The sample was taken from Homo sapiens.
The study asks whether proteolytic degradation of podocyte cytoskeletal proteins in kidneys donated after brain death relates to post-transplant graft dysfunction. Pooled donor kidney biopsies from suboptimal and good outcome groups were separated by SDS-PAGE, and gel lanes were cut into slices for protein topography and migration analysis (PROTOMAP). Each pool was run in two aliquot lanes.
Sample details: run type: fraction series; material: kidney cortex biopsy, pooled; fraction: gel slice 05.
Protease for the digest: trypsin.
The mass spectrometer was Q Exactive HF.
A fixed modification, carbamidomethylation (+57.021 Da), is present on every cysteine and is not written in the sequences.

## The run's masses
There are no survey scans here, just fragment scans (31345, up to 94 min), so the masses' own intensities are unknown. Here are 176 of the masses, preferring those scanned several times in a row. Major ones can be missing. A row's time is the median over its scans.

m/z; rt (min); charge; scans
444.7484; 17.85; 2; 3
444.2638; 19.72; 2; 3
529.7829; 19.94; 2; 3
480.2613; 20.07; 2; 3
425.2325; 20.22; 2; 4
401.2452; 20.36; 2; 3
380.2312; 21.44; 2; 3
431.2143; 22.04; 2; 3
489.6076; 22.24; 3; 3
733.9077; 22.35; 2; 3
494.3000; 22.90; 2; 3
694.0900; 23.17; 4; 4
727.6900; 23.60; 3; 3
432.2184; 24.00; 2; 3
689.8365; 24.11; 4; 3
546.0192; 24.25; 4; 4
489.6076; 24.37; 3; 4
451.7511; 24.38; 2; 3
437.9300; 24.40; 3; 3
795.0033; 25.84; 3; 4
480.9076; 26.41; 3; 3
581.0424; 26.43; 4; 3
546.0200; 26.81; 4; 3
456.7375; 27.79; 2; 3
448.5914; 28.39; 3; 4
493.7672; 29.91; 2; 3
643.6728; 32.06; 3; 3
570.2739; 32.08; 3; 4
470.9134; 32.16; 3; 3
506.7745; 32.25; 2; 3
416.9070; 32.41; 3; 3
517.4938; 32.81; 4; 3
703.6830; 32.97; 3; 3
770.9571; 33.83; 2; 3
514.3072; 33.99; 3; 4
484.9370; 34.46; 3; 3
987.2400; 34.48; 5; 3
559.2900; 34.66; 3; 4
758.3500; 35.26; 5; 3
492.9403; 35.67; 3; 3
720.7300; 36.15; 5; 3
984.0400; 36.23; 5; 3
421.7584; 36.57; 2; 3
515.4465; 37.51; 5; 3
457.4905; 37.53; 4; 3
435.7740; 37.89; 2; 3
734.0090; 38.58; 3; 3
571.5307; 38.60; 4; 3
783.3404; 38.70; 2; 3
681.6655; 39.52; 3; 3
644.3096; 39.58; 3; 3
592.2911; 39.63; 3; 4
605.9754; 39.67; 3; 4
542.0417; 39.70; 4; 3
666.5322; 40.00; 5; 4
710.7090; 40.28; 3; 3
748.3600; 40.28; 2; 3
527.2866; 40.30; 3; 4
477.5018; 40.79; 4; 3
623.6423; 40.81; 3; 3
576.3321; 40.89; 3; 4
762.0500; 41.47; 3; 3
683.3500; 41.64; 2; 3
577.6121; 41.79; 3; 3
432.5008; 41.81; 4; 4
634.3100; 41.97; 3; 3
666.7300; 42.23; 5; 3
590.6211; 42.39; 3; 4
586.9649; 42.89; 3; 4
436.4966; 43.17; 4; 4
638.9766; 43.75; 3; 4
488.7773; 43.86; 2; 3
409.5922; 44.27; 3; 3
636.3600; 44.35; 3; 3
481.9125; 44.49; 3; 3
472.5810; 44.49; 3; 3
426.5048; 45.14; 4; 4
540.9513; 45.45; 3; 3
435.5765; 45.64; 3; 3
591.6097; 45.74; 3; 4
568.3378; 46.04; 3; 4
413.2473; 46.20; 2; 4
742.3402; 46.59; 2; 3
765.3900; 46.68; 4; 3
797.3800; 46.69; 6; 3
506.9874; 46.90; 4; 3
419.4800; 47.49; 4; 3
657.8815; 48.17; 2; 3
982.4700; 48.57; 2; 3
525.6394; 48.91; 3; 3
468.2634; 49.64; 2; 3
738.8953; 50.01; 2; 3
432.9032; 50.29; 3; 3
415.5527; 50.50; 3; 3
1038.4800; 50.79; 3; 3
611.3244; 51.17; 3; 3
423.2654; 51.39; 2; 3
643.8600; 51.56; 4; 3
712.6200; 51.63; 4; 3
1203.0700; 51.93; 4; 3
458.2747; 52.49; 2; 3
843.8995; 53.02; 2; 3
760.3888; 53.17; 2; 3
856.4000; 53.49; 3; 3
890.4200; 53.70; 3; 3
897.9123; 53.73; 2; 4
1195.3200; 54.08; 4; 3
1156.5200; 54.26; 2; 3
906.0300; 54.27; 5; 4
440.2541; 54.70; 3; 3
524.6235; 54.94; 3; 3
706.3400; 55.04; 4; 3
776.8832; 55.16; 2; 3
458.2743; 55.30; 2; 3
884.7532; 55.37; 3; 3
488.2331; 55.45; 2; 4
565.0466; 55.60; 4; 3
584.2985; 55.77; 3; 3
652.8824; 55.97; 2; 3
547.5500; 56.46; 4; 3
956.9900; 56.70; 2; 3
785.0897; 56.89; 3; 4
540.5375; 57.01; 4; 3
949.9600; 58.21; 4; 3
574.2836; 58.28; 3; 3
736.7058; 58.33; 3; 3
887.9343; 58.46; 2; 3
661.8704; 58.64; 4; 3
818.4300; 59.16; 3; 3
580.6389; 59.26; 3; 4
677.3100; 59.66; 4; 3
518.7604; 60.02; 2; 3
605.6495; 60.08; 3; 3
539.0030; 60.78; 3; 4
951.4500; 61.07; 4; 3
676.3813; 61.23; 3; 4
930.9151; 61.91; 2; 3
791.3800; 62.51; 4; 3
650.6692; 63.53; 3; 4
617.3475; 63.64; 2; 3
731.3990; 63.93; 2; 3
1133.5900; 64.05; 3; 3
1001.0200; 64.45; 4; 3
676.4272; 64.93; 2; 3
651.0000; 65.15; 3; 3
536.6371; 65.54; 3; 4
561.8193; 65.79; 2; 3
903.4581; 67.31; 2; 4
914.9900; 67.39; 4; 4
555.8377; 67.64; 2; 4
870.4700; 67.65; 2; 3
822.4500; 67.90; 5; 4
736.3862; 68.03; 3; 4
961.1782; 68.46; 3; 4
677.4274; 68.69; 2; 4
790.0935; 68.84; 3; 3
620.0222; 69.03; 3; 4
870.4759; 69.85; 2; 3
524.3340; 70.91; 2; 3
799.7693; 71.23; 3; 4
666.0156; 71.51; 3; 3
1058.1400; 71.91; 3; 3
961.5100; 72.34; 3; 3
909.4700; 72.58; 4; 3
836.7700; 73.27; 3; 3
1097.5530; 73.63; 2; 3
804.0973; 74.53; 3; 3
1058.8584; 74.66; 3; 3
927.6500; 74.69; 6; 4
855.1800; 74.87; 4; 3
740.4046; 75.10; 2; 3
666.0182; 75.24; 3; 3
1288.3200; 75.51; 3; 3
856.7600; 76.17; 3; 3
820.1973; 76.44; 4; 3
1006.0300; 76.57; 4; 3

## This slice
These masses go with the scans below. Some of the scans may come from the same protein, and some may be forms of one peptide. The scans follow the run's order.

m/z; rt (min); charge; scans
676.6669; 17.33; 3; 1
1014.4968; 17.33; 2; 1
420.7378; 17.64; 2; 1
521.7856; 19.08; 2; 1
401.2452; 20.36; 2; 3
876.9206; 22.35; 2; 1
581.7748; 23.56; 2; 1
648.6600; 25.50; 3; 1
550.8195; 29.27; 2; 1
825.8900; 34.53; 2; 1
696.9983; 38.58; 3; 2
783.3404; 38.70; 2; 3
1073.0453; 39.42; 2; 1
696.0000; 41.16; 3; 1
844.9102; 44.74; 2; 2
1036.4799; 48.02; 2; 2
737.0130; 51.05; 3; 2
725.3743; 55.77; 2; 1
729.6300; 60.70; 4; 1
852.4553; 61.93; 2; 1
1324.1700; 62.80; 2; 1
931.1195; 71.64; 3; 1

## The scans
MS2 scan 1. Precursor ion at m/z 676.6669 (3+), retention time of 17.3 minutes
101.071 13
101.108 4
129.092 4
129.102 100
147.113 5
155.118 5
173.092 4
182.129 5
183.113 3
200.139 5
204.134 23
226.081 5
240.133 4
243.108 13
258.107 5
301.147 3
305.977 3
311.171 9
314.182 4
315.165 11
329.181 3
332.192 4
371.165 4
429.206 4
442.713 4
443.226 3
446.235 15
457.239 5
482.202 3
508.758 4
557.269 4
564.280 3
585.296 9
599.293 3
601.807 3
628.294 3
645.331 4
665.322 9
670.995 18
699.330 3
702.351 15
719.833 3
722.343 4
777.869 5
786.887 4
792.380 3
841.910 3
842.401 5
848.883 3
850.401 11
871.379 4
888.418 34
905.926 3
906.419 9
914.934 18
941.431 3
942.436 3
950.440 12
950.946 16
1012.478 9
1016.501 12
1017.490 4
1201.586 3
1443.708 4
What it could be:
1) KAEGAQNQGQKGEGAQNQGK, 0.99
From: Ribosome-binding protein 1 (RRBP1, Q9P2E9)
Peaks accounted for: 101.071 imm Q; 101.108 a(1)+; 129.102 y(1)-H2O+; 147.113 y(1)+; 182.129 b(2)-H2O+; 183.113 b(2)-NH3+; 200.139 b(2)+; 204.134 y(2)+; 243.108 QN internal; 258.107 AEG internal; 311.171 b(3)-H2O+; 314.182 y(3)-H2O+; 315.165 y(3)-NH3+; 329.181 b(3)+; 332.192 y(3)+; 371.165 QNQ internal; 429.206 y(4)-NH3+; 442.713 b(9)++; 443.226 QKGE internal; 446.235 y(4)+; 457.239 b(5)+; 508.758 y(10)++; 557.269 y(5)-NH3+; 564.280 y(11)-NH3++; 585.296 b(6)+; 599.293 b(12)++; 645.331 y(6)+; 665.322 y(13)++; 670.995 p-NH3+++; 702.351 y(7)+; 722.343 y(14)++; 777.869 y(15)-NH3++; 850.401 y(17)++; 871.379 y(9)-NH3+; 888.418 y(9)+; 905.926 y(18)-H2O++; 906.419 y(18)-NH3++; 914.934 y(18)++; 941.431 b(19)++; 950.440 y(19)++; 950.946 y(19)++ isotope; 1012.478 b(10)+; 1016.501 y(10)+; 1201.586 y(12)+

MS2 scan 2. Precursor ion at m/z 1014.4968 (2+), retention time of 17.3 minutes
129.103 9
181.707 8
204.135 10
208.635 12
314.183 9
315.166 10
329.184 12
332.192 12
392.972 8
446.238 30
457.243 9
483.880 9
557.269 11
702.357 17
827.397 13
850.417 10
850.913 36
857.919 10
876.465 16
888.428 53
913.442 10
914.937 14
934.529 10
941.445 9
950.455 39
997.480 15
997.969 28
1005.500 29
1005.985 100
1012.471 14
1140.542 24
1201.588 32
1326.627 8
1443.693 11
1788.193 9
The same neutral mass as scan 1, in a different charge state and at about the same time. The peaks in common include scan 1's y(3)+, y(4)+, y(7)+, y(9)+, y(12)+, y(17)++, y(18)++ and y(19)++.
What it could be:
1) KAEGAQNQGQKGEGAQNQGK, 0.99
From: Ribosome-binding protein 1 (RRBP1, Q9P2E9)
Peaks accounted for: 129.103 y(1)-H2O+; 204.135 y(2)+; 314.183 y(3)-H2O+; 315.166 y(3)-NH3+; 329.184 b(3)+; 332.192 y(3)+; 446.238 y(4)+; 457.243 b(5)+; 557.269 y(5)-NH3+; 702.357 y(7)+; 827.397 b(8)+; 850.417 y(17)++; 888.428 y(9)+; 914.937 y(18)++; 941.445 b(19)++; 950.455 y(19)++; 1005.500 p-H2O++; 1005.985 p-NH3++; 1012.471 b(10)+; 1201.588 y(12)+; 1326.627 b(13)+; 1443.693 y(14)+

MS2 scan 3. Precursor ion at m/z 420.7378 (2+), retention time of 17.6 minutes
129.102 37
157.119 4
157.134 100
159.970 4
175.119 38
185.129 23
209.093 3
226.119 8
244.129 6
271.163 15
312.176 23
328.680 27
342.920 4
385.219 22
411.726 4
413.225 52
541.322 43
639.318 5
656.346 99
What it could be:
1) ALDKTHR, 0.99
From: Myosin-11 (MYH11, P35749)
Peaks accounted for: 157.134 a(2)+; 175.119 y(1)+; 185.129 b(2)+; 244.129 DK internal; 271.163 y(4)++; 312.176 y(2)+; 328.680 y(5)++; 385.219 y(6)++; 411.726 p-H2O++; 413.225 y(3)+; 541.322 y(4)+; 639.318 y(5)-NH3+; 656.346 y(5)+

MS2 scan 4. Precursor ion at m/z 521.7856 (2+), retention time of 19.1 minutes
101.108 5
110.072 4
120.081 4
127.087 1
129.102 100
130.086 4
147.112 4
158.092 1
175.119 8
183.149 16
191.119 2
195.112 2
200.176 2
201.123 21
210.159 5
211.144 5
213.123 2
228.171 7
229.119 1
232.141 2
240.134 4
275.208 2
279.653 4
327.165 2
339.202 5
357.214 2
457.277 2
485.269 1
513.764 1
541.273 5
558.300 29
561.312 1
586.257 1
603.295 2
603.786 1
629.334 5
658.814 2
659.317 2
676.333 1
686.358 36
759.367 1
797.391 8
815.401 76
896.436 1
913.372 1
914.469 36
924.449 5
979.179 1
What it could be:
1) KVEGAPTQGR, 0.99
From: Ribosome-binding protein 1 (RRBP1, Q9P2E9)
Peaks accounted for: 101.108 a(1)+; 158.092 y(1)-NH3+; 175.119 y(1)+; 200.176 a(2)+; 201.123 VE-CO internal; 210.159 b(2)-H2O+; 211.144 b(2)-NH3+; 228.171 b(2)+; 229.119 VE internal; 232.141 y(2)+; 279.653 y(5)++; 327.165 PTQ internal; 339.202 b(3)-H2O+; 357.214 b(3)+; 457.277 a(5)+; 485.269 b(5)+; 541.273 y(5)-NH3+; 558.300 y(5)+; 629.334 y(6)+; 686.358 y(7)+; 797.391 y(8)-H2O+; 815.401 y(8)+; 914.469 y(9)+

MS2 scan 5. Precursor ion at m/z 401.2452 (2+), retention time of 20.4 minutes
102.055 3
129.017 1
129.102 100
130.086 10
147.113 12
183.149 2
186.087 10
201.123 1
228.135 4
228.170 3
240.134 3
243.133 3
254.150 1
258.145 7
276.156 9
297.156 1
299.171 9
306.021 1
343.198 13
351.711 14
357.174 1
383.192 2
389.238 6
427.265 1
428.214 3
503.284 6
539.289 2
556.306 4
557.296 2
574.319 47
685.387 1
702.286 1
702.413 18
What it could be:
1) VKANLEK, 0.99
From: Myosin-9 (MYH9, P35579)
Peaks accounted for: 102.055 imm E; 129.102 y(1)-H2O+; 130.086 y(1)-NH3+; 147.113 y(1)+; 186.087 AN internal; 228.135 NL internal; 228.170 b(2)+; 243.133 LE internal; 258.145 y(2)-H2O+; 276.156 y(2)+; 299.171 ANL internal; 343.198 y(6)-NH3++; 351.711 y(6)++; 357.174 NLE internal; 389.238 y(3)+; 427.265 KANL internal; 428.214 ANLE internal; 503.284 y(4)+; 556.306 y(5)-H2O+; 557.296 y(5)-NH3+; 574.319 y(5)+; 685.387 y(6)-NH3+; 702.413 y(6)+

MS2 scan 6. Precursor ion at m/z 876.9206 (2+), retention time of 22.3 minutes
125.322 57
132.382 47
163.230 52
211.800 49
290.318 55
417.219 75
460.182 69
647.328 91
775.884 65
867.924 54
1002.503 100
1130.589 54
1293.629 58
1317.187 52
What it could be:
1) MAEQYKEQAEKGNAR, 0.90
From: Myosin-11 (MYH11, P35749)
Peaks accounted for: 417.219 y(4)+; 460.182 b(4)+; 647.328 y(11)++; 775.884 y(13)++; 867.924 p-H2O++; 1002.503 y(9)+; 1130.589 y(10)+

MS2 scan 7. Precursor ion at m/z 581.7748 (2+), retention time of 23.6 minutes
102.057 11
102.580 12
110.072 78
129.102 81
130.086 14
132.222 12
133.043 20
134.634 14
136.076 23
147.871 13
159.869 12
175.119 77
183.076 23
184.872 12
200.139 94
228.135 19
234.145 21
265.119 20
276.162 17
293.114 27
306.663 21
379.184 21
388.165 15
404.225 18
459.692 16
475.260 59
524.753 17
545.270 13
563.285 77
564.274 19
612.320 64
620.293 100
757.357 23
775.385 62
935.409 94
What it could be:
1) NLCYHAQTR, 0.99
From: E3 ubiquitin-protein ligase HUWE1 (HUWE1, Q7Z6Z7)
Peaks accounted for: 110.072 imm H; 133.043 imm C(cam); 136.076 imm Y; 175.119 y(1)+; 200.139 a(2)+; 228.135 b(2)+; 306.663 y(5)++; 388.165 b(3)+; 404.225 y(3)+; 459.692 y(7)-NH3++; 475.260 y(4)+; 524.753 y(8)++; 612.320 y(5)+; 775.385 y(6)+; 935.409 y(7)+

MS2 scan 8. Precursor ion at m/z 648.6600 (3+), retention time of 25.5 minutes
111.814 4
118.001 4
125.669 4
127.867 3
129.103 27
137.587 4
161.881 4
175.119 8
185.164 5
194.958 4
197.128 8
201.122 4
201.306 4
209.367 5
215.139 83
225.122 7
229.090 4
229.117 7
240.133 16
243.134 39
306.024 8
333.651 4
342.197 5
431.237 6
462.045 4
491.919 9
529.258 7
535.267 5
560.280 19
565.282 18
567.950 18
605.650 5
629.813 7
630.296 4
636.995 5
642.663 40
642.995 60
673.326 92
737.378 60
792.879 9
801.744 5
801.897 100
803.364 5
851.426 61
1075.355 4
What it could be:
1) ELVEKSEAVRQDEQQR, 0.90
From: Ribosome-binding protein 1 (RRBP1, Q9P2E9)
Peaks accounted for: 175.119 y(1)+; 201.122 VE-CO internal; 215.139 a(2)+; 225.122 b(2)-H2O+; 229.117 VE internal; 243.134 b(2)+; 342.197 b(3)+; 431.237 y(3)+; 560.280 y(4)+; 565.282 y(9)++; 605.650 y(15)+++; 629.813 y(10)++; 642.663 p-H2O+++; 642.995 p-NH3+++; 673.326 y(11)++; 737.378 y(12)++; 792.879 y(13)-H2O++; 801.897 y(13)++; 803.364 y(6)+; 851.426 y(14)++

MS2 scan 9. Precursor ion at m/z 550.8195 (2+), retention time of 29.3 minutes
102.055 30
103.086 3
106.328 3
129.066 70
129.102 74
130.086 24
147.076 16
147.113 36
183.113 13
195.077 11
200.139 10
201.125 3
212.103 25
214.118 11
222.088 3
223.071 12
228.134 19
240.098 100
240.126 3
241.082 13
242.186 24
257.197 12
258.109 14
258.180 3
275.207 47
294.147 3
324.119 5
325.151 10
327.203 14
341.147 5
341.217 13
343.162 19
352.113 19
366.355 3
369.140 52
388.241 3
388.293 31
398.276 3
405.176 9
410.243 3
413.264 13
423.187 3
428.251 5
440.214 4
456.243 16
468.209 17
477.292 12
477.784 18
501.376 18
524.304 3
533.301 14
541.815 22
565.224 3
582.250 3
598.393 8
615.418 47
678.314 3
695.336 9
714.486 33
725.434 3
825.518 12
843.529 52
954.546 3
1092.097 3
What it could be:
1) EQEVNILKK, 0.99
From: Myosin-9 (MYH9, P35579)
Peaks accounted for: 102.055 a(1)+; 129.102 y(1)-H2O+; 130.086 y(1)-NH3+; 147.113 y(1)+; 200.139 NI-CO internal; 214.118 VN internal; 228.134 NI internal; 240.098 b(2)-H2O+; 241.082 b(2)-NH3+; 242.186 LK internal; 257.197 y(2)-H2O+; 258.109 b(2)+; 258.180 y(2)-NH3+; 275.207 y(2)+; 325.151 EVN-H2O internal; 327.203 VNI internal; 341.217 NIL internal; 343.162 EVN internal; 369.140 b(3)-H2O+; 388.293 y(3)+; 413.264 y(7)-H2O++; 456.243 EVNI internal; 468.209 b(4)-H2O+; 477.292 y(8)-H2O++; 477.784 y(8)-NH3++; 501.376 y(4)+; 541.815 p-H2O++; 582.250 b(5)-H2O+; 598.393 y(5)-NH3+; 615.418 y(5)+; 695.336 b(6)-H2O+; 714.486 y(6)+; 825.518 y(7)-H2O+; 843.529 y(7)+

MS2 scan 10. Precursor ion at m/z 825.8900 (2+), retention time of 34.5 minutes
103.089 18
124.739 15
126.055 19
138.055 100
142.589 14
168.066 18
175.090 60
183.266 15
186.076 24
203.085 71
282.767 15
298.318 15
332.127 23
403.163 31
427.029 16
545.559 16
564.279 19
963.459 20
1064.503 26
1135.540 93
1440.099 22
What it could be:
1) AMEALATAEQACKEK, 0.90
From: Ribosome-binding protein 1 (RRBP1, Q9P2E9)
Peaks accounted for: 175.090 a(2)+; 203.085 b(2)+; 332.127 b(3)+; 403.163 b(4)+; 564.279 y(4)+; 963.459 y(8)+; 1064.503 y(9)+; 1135.540 y(10)+

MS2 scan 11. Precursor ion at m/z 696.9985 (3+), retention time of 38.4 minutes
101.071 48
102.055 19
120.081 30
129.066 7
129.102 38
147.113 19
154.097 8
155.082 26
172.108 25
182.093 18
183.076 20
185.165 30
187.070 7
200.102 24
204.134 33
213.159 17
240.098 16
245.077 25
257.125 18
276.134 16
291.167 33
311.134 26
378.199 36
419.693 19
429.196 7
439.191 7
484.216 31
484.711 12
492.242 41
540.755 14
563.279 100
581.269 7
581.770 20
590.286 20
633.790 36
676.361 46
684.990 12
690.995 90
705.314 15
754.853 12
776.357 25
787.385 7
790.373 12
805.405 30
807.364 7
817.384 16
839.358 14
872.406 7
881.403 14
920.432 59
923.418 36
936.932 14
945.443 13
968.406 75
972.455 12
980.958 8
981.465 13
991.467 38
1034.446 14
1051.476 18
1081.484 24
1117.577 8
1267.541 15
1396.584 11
What it could be:
1) QAQQERDELADEIANSSGK, 0.99
From: Myosin-9 (MYH9, P35579)
Peaks accounted for: 101.071 a(1)+; 102.055 imm E; 129.102 y(1)-H2O+; 147.113 y(1)+; 172.108 a(2)+; 182.093 b(2)-H2O+; 183.076 b(2)-NH3+; 187.070 AD internal; 200.102 b(2)+; 204.134 y(2)+; 245.077 DE internal; 257.125 QQ internal; 291.167 y(3)+; 311.134 b(3)-NH3+; 378.199 y(4)+; 419.693 b(7)-H2O++; 429.196 DELA internal; 439.191 b(4)-NH3+; 484.216 b(8)-H2O++; 484.711 b(8)-NH3++; 492.242 y(5)+; 540.755 b(9)-H2O++; 563.279 y(6)+; 633.790 b(11)-H2O++; 676.361 y(7)+; 690.995 p-H2O+++; 754.853 b(13)-H2O++; 787.385 y(8)-H2O+; 790.373 b(14)-H2O++; 805.405 y(8)+; 817.384 y(15)++; 839.358 b(7)-NH3+; 872.406 y(16)-H2O++; 920.432 y(9)+; 936.932 y(17)-NH3++; 945.443 y(17)++; 968.406 b(8)-NH3+; 972.455 y(18)-NH3++; 980.958 y(18)++; 981.465 y(18)++ isotope; 991.467 y(10)+; 1081.484 b(9)-NH3+; 1267.541 b(11)-NH3+; 1396.584 b(12)-NH3+

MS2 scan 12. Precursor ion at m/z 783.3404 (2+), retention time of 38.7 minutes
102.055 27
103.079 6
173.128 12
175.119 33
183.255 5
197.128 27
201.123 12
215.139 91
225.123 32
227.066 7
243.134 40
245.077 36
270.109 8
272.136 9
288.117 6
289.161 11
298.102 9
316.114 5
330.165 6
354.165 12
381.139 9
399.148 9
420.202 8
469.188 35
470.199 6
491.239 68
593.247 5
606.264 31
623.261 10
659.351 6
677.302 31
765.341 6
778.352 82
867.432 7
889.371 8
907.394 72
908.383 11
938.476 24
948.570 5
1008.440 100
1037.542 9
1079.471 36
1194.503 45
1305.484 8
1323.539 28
What it could be:
1) ELEDATETADAMNR, 0.99
From: Myosin-9 (MYH9, P35579)
Peaks accounted for: 102.055 a(1)+; 175.119 y(1)+; 215.139 a(2)+; 225.123 b(2)-H2O+; 227.066 ED-H2O internal; 243.134 b(2)+; 245.077 ED internal; 270.109 DAT-H2O internal; 272.136 y(2)-NH3+; 288.117 DAT internal; 289.161 y(2)+; 298.102 EDA-H2O internal; 316.114 EDA internal; 354.165 b(3)-H2O+; 420.202 y(3)+; 469.188 b(4)-H2O+; 491.239 y(4)+; 606.264 y(5)+; 677.302 y(6)+; 778.352 y(7)+; 889.371 b(8)+; 907.394 y(8)+; 1008.440 y(9)+; 1079.471 y(10)+; 1194.503 y(11)+; 1323.539 y(12)+

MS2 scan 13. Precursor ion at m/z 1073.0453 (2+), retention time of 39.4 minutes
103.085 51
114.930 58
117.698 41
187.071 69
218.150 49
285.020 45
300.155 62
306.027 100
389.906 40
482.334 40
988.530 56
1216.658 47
What it could be:
1) DALNQATSQVESKQNAELAK, 0.90
From: Ribosome-binding protein 1 (RRBP1, Q9P2E9)
Peaks accounted for: 187.071 b(2)+; 218.150 y(2)+; 300.155 b(3)+; 1216.658 y(11)+

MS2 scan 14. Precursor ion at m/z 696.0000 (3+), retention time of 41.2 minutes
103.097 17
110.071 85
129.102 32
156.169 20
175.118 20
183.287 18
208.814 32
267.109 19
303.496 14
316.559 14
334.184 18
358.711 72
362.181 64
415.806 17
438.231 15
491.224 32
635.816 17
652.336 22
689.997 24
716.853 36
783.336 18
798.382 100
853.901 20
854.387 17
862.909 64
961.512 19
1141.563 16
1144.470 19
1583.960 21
What it could be:
1) (-17.03)-QLHEYETELEDERKQR, 0.90
From: Myosin-11 (MYH11, P35749)
Peaks accounted for: 110.071 imm H; 175.118 y(1)+; 267.109 HE internal; 334.184 a(3)+; 358.711 y(5)++; 362.181 b(3)+; 491.224 b(4)+; 652.336 y(10)++; 689.997 p-H2O+++; 716.853 y(11)++; 783.336 b(6)+; 798.382 y(12)++; 853.901 y(13)-H2O++; 854.387 y(13)-NH3++; 862.909 y(13)++

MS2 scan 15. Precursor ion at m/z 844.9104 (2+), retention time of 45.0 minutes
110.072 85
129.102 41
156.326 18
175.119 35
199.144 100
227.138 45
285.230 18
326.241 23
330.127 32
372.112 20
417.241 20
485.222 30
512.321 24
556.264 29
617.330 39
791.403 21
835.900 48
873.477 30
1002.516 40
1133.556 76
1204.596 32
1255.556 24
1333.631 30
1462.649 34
What it could be:
1) (+42.01)-ALEEAMEQKAELER, 0.80
From: Myosin-9 (MYH9, P35579), if the peptide is right
Peaks accounted for: 175.119 y(1)+; 199.144 a(2)+; 227.138 b(2)+; 330.127 EEA internal; 417.241 y(3)+; 485.222 b(4)+; 556.264 b(5)+; 617.330 y(5)+; 835.900 p-H2O++; 873.477 y(7)+; 1002.516 y(8)+; 1133.556 y(9)+; 1204.596 y(10)+; 1255.556 b(11)-NH3+; 1333.631 y(11)+

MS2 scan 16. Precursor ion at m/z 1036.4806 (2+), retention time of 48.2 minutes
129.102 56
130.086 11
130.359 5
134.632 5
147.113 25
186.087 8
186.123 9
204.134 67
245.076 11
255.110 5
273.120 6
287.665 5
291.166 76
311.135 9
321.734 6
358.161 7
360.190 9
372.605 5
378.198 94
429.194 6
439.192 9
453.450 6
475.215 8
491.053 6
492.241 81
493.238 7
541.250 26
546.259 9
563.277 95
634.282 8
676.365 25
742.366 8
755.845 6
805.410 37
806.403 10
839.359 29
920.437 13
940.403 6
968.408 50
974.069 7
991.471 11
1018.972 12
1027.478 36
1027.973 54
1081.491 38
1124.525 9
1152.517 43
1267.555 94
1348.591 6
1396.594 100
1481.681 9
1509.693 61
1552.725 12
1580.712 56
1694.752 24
Against scan 11, this peptide measures about 17.03 Da lighter. Shared peaks include scan 11's y(3)+, y(4)+, y(5)+, y(6)+, y(7)+, y(8)+, y(9)+ and y(10)+.
What it could be:
1) (-17.03)-QAQQERDELADEIANSSGK, 0.99
From: Myosin-9 (MYH9, P35579)
Peaks accounted for: 129.102 y(1)-H2O+; 130.086 y(1)-NH3+; 147.113 y(1)+; 186.087 AN internal; 186.123 y(2)-H2O+; 204.134 y(2)+; 245.076 DE internal; 255.110 ANS-H2O internal; 273.120 ANS internal; 291.166 y(3)+; 311.135 b(3)+; 358.161 DEL internal; 360.190 y(4)-H2O+; 378.198 y(4)+; 439.192 b(4)+; 475.215 y(5)-NH3+; 492.241 y(5)+; 541.250 b(9)++; 546.259 y(6)-NH3+; 563.277 y(6)+; 634.282 b(11)++; 676.365 y(7)+; 805.410 y(8)+; 839.359 b(7)+; 920.437 y(9)+; 968.408 b(8)+; 991.471 y(10)+; 1027.478 p-H2O++; 1027.973 p-NH3++; 1081.491 b(9)+; 1152.517 b(10)+; 1267.555 b(11)+; 1396.594 b(12)+; 1481.681 a(13)+; 1509.693 b(13)+; 1552.725 a(14)+; 1580.712 b(14)+; 1694.752 b(15)+

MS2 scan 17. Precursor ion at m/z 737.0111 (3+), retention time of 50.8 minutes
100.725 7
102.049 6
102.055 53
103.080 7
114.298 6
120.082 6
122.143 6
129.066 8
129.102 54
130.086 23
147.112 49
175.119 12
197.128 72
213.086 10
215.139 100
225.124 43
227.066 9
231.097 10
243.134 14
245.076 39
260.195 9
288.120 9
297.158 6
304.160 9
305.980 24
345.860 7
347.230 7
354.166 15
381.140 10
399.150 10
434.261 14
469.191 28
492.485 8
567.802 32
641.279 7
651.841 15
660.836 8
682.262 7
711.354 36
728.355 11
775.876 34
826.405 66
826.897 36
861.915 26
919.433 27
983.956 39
What it could be:
1) ELEDATETADAMNREVSSLK, 0.90
From: Myosin-9 (MYH9, P35579)
Peaks accounted for: 102.055 a(1)+; 129.102 y(1)-H2O+; 130.086 y(1)-NH3+; 147.112 y(1)+; 213.086 TE-H2O internal; 215.139 a(2)+; 225.124 b(2)-H2O+; 227.066 ED-H2O internal; 231.097 TE internal; 243.134 b(2)+; 245.076 ED internal; 260.195 y(2)+; 288.120 DAT internal; 347.230 y(3)+; 354.166 b(3)-H2O+; 434.261 y(4)+; 469.191 b(4)-H2O+; 567.802 y(10)++; 641.279 b(6)-H2O+; 660.836 y(12)++; 711.354 y(13)++; 775.876 y(14)++; 826.405 y(15)++; 861.915 y(16)++; 919.433 y(17)++; 983.956 y(18)++

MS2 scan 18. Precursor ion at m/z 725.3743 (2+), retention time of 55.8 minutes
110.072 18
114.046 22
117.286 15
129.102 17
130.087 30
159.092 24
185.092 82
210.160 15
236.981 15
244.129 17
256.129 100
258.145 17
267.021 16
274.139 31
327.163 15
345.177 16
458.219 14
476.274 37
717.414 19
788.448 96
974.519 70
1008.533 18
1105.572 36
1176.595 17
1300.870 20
What it could be:
1) TTAAMWALQTVEK, 0.99
From: Transmembrane protein 205 (TMEM205, Q6UW68)
Peaks accounted for: 129.102 y(1)-H2O+; 130.087 y(1)-NH3+; 159.092 imm W; 185.092 b(2)-H2O+; 244.129 TAA internal; 256.129 b(3)-H2O+; 258.145 y(2)-H2O+; 274.139 b(3)+; 327.163 b(4)-H2O+; 345.177 b(4)+; 476.274 y(4)+; 717.414 y(6)+; 788.448 y(7)+; 974.519 y(8)+; 1105.572 y(9)+; 1176.595 y(10)+

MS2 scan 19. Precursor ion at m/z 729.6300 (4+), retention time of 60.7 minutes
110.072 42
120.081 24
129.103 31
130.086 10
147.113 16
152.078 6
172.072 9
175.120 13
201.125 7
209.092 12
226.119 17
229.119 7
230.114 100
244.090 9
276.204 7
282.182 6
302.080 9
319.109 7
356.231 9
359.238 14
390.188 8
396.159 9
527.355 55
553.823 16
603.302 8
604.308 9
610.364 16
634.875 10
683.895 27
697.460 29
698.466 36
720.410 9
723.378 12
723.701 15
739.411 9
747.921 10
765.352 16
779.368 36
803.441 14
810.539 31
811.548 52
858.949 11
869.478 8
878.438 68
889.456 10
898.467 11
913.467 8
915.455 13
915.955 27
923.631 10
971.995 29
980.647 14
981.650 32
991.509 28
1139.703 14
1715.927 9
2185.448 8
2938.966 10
What it could be: not identified

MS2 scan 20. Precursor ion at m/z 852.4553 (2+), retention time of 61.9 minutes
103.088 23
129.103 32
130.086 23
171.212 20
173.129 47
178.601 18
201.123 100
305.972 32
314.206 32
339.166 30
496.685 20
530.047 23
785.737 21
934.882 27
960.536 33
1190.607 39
What it could be:
1) SILAETEGMLRDLQK, 0.90
From: Ribosome-binding protein 1 (RRBP1, Q9P2E9)
Peaks accounted for: 129.103 y(1)-H2O+; 130.086 y(1)-NH3+; 173.129 a(2)+; 201.123 b(2)+; 314.206 b(3)+; 960.536 y(8)+; 1190.607 y(10)+

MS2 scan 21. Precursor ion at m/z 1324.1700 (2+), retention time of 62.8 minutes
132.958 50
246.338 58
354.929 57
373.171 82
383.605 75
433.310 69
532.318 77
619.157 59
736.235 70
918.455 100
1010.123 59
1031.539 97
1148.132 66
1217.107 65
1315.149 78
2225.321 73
What it could be:
1) DVASLSSQLQDTQELLQEETRQK picked at isotope +1, 0.35
2) DVASLSSQLQ(+0.98)DTQELLQEETRQK, 0.10
3) DVASLSSQLQDTQ(+0.98)ELLQEETRQK, 0.05
4) DVASLSSQ(+0.98)LQDTQELLQEETRQK, 0.05
The extra dalton could be deamidation or an isotope peak.
From: Myosin-11 (MYH11, P35749), if the peptide is right
Peaks accounted for (best match): 373.171 b(4)+; 532.318 y(4)+; 918.455 y(7)+; 1031.539 y(8)+; 1315.149 p-NH3++

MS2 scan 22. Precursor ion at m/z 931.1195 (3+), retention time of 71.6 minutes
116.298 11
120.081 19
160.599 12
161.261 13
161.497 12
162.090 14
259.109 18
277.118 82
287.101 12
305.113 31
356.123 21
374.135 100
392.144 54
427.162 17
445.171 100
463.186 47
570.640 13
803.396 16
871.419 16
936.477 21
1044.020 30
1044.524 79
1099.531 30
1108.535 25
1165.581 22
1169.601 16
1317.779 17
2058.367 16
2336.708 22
What it could be:
1) (+42.01)-DFSALESQLQDTQELLQEENRQK, 0.40
From: Myosin-9 (MYH9, P35579), if the peptide is right
Peaks accounted for: 120.081 imm F; 277.118 a(2)+; 287.101 b(2)-H2O+; 305.113 b(2)+; 374.135 b(3)-H2O+; 392.144 b(3)+; 445.171 b(4)-H2O+; 463.186 b(4)+; 803.396 y(6)+; 871.419 y(14)-NH3++; 936.477 y(15)++; 1044.020 y(17)++; 1044.524 y(8)+; 1099.531 y(18)-H2O++; 1108.535 y(18)++

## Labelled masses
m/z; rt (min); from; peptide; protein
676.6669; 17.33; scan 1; KAEGAQNQGQKGEGAQNQGK; RRBP1
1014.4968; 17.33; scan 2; KAEGAQNQGQKGEGAQNQGK; RRBP1
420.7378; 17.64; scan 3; ALDKTHR; MYH11
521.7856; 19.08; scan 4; KVEGAPTQGR; RRBP1
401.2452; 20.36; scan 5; VKANLEK; MYH9
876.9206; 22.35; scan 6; MAEQYKEQAEKGNAR; MYH11
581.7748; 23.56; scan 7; NLCYHAQTR; HUWE1
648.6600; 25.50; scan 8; ELVEKSEAVRQDEQQR; RRBP1
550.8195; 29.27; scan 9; EQEVNILKK; MYH9
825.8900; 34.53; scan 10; AMEALATAEQACKEK; RRBP1
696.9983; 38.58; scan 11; QAQQERDELADEIANSSGK; MYH9
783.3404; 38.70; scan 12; ELEDATETADAMNR; MYH9
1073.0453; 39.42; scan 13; DALNQATSQVESKQNAELAK; RRBP1
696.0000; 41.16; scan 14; (-17.03)-QLHEYETELEDERKQR; MYH11
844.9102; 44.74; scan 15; (+42.01)-ALEEAMEQKAELER (uncertain); MYH9, if the peptide is right
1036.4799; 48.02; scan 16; (-17.03)-QAQQERDELADEIANSSGK; MYH9
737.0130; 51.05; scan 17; ELEDATETADAMNREVSSLK; MYH9
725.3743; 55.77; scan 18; TTAAMWALQTVEK; TMEM205
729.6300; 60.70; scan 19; no label; -
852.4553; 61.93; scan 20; SILAETEGMLRDLQK; RRBP1
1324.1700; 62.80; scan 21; DVASLSSQLQDTQELLQEETRQK picked at isotope +1 (only a guess); MYH11, if the peptide is right
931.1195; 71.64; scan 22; (+42.01)-DFSALESQLQDTQELLQEENRQK (only a guess); MYH9, if the peptide is right

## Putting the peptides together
- Scans 1, 2, 4, 8, 10, 13 and 20: 6 peptides of Ribosome-binding protein 1 (RRBP1, Q9P2E9). These scans cover residues 281-290, 501-520, 807-826, 837-852, 1027-1041 and 1133-1147 of its 1410 residues.
- Scans 3, 6 and 14: 3 peptides of Myosin-11 (MYH11, P35749). These scans cover residues 443-449, 1597-1612 and 1864-1878 of its 1972 residues. Scan 21 may belong here too.
- Scans 5, 9, 11, 12, 16 and 17: 5 peptides of Myosin-9 (MYH9, P35579). These scans cover residues 1166-1174, 1211-1217, 1698-1716 and 1899-1918 of its 1960 residues. Scans 15 and 22 may belong here too.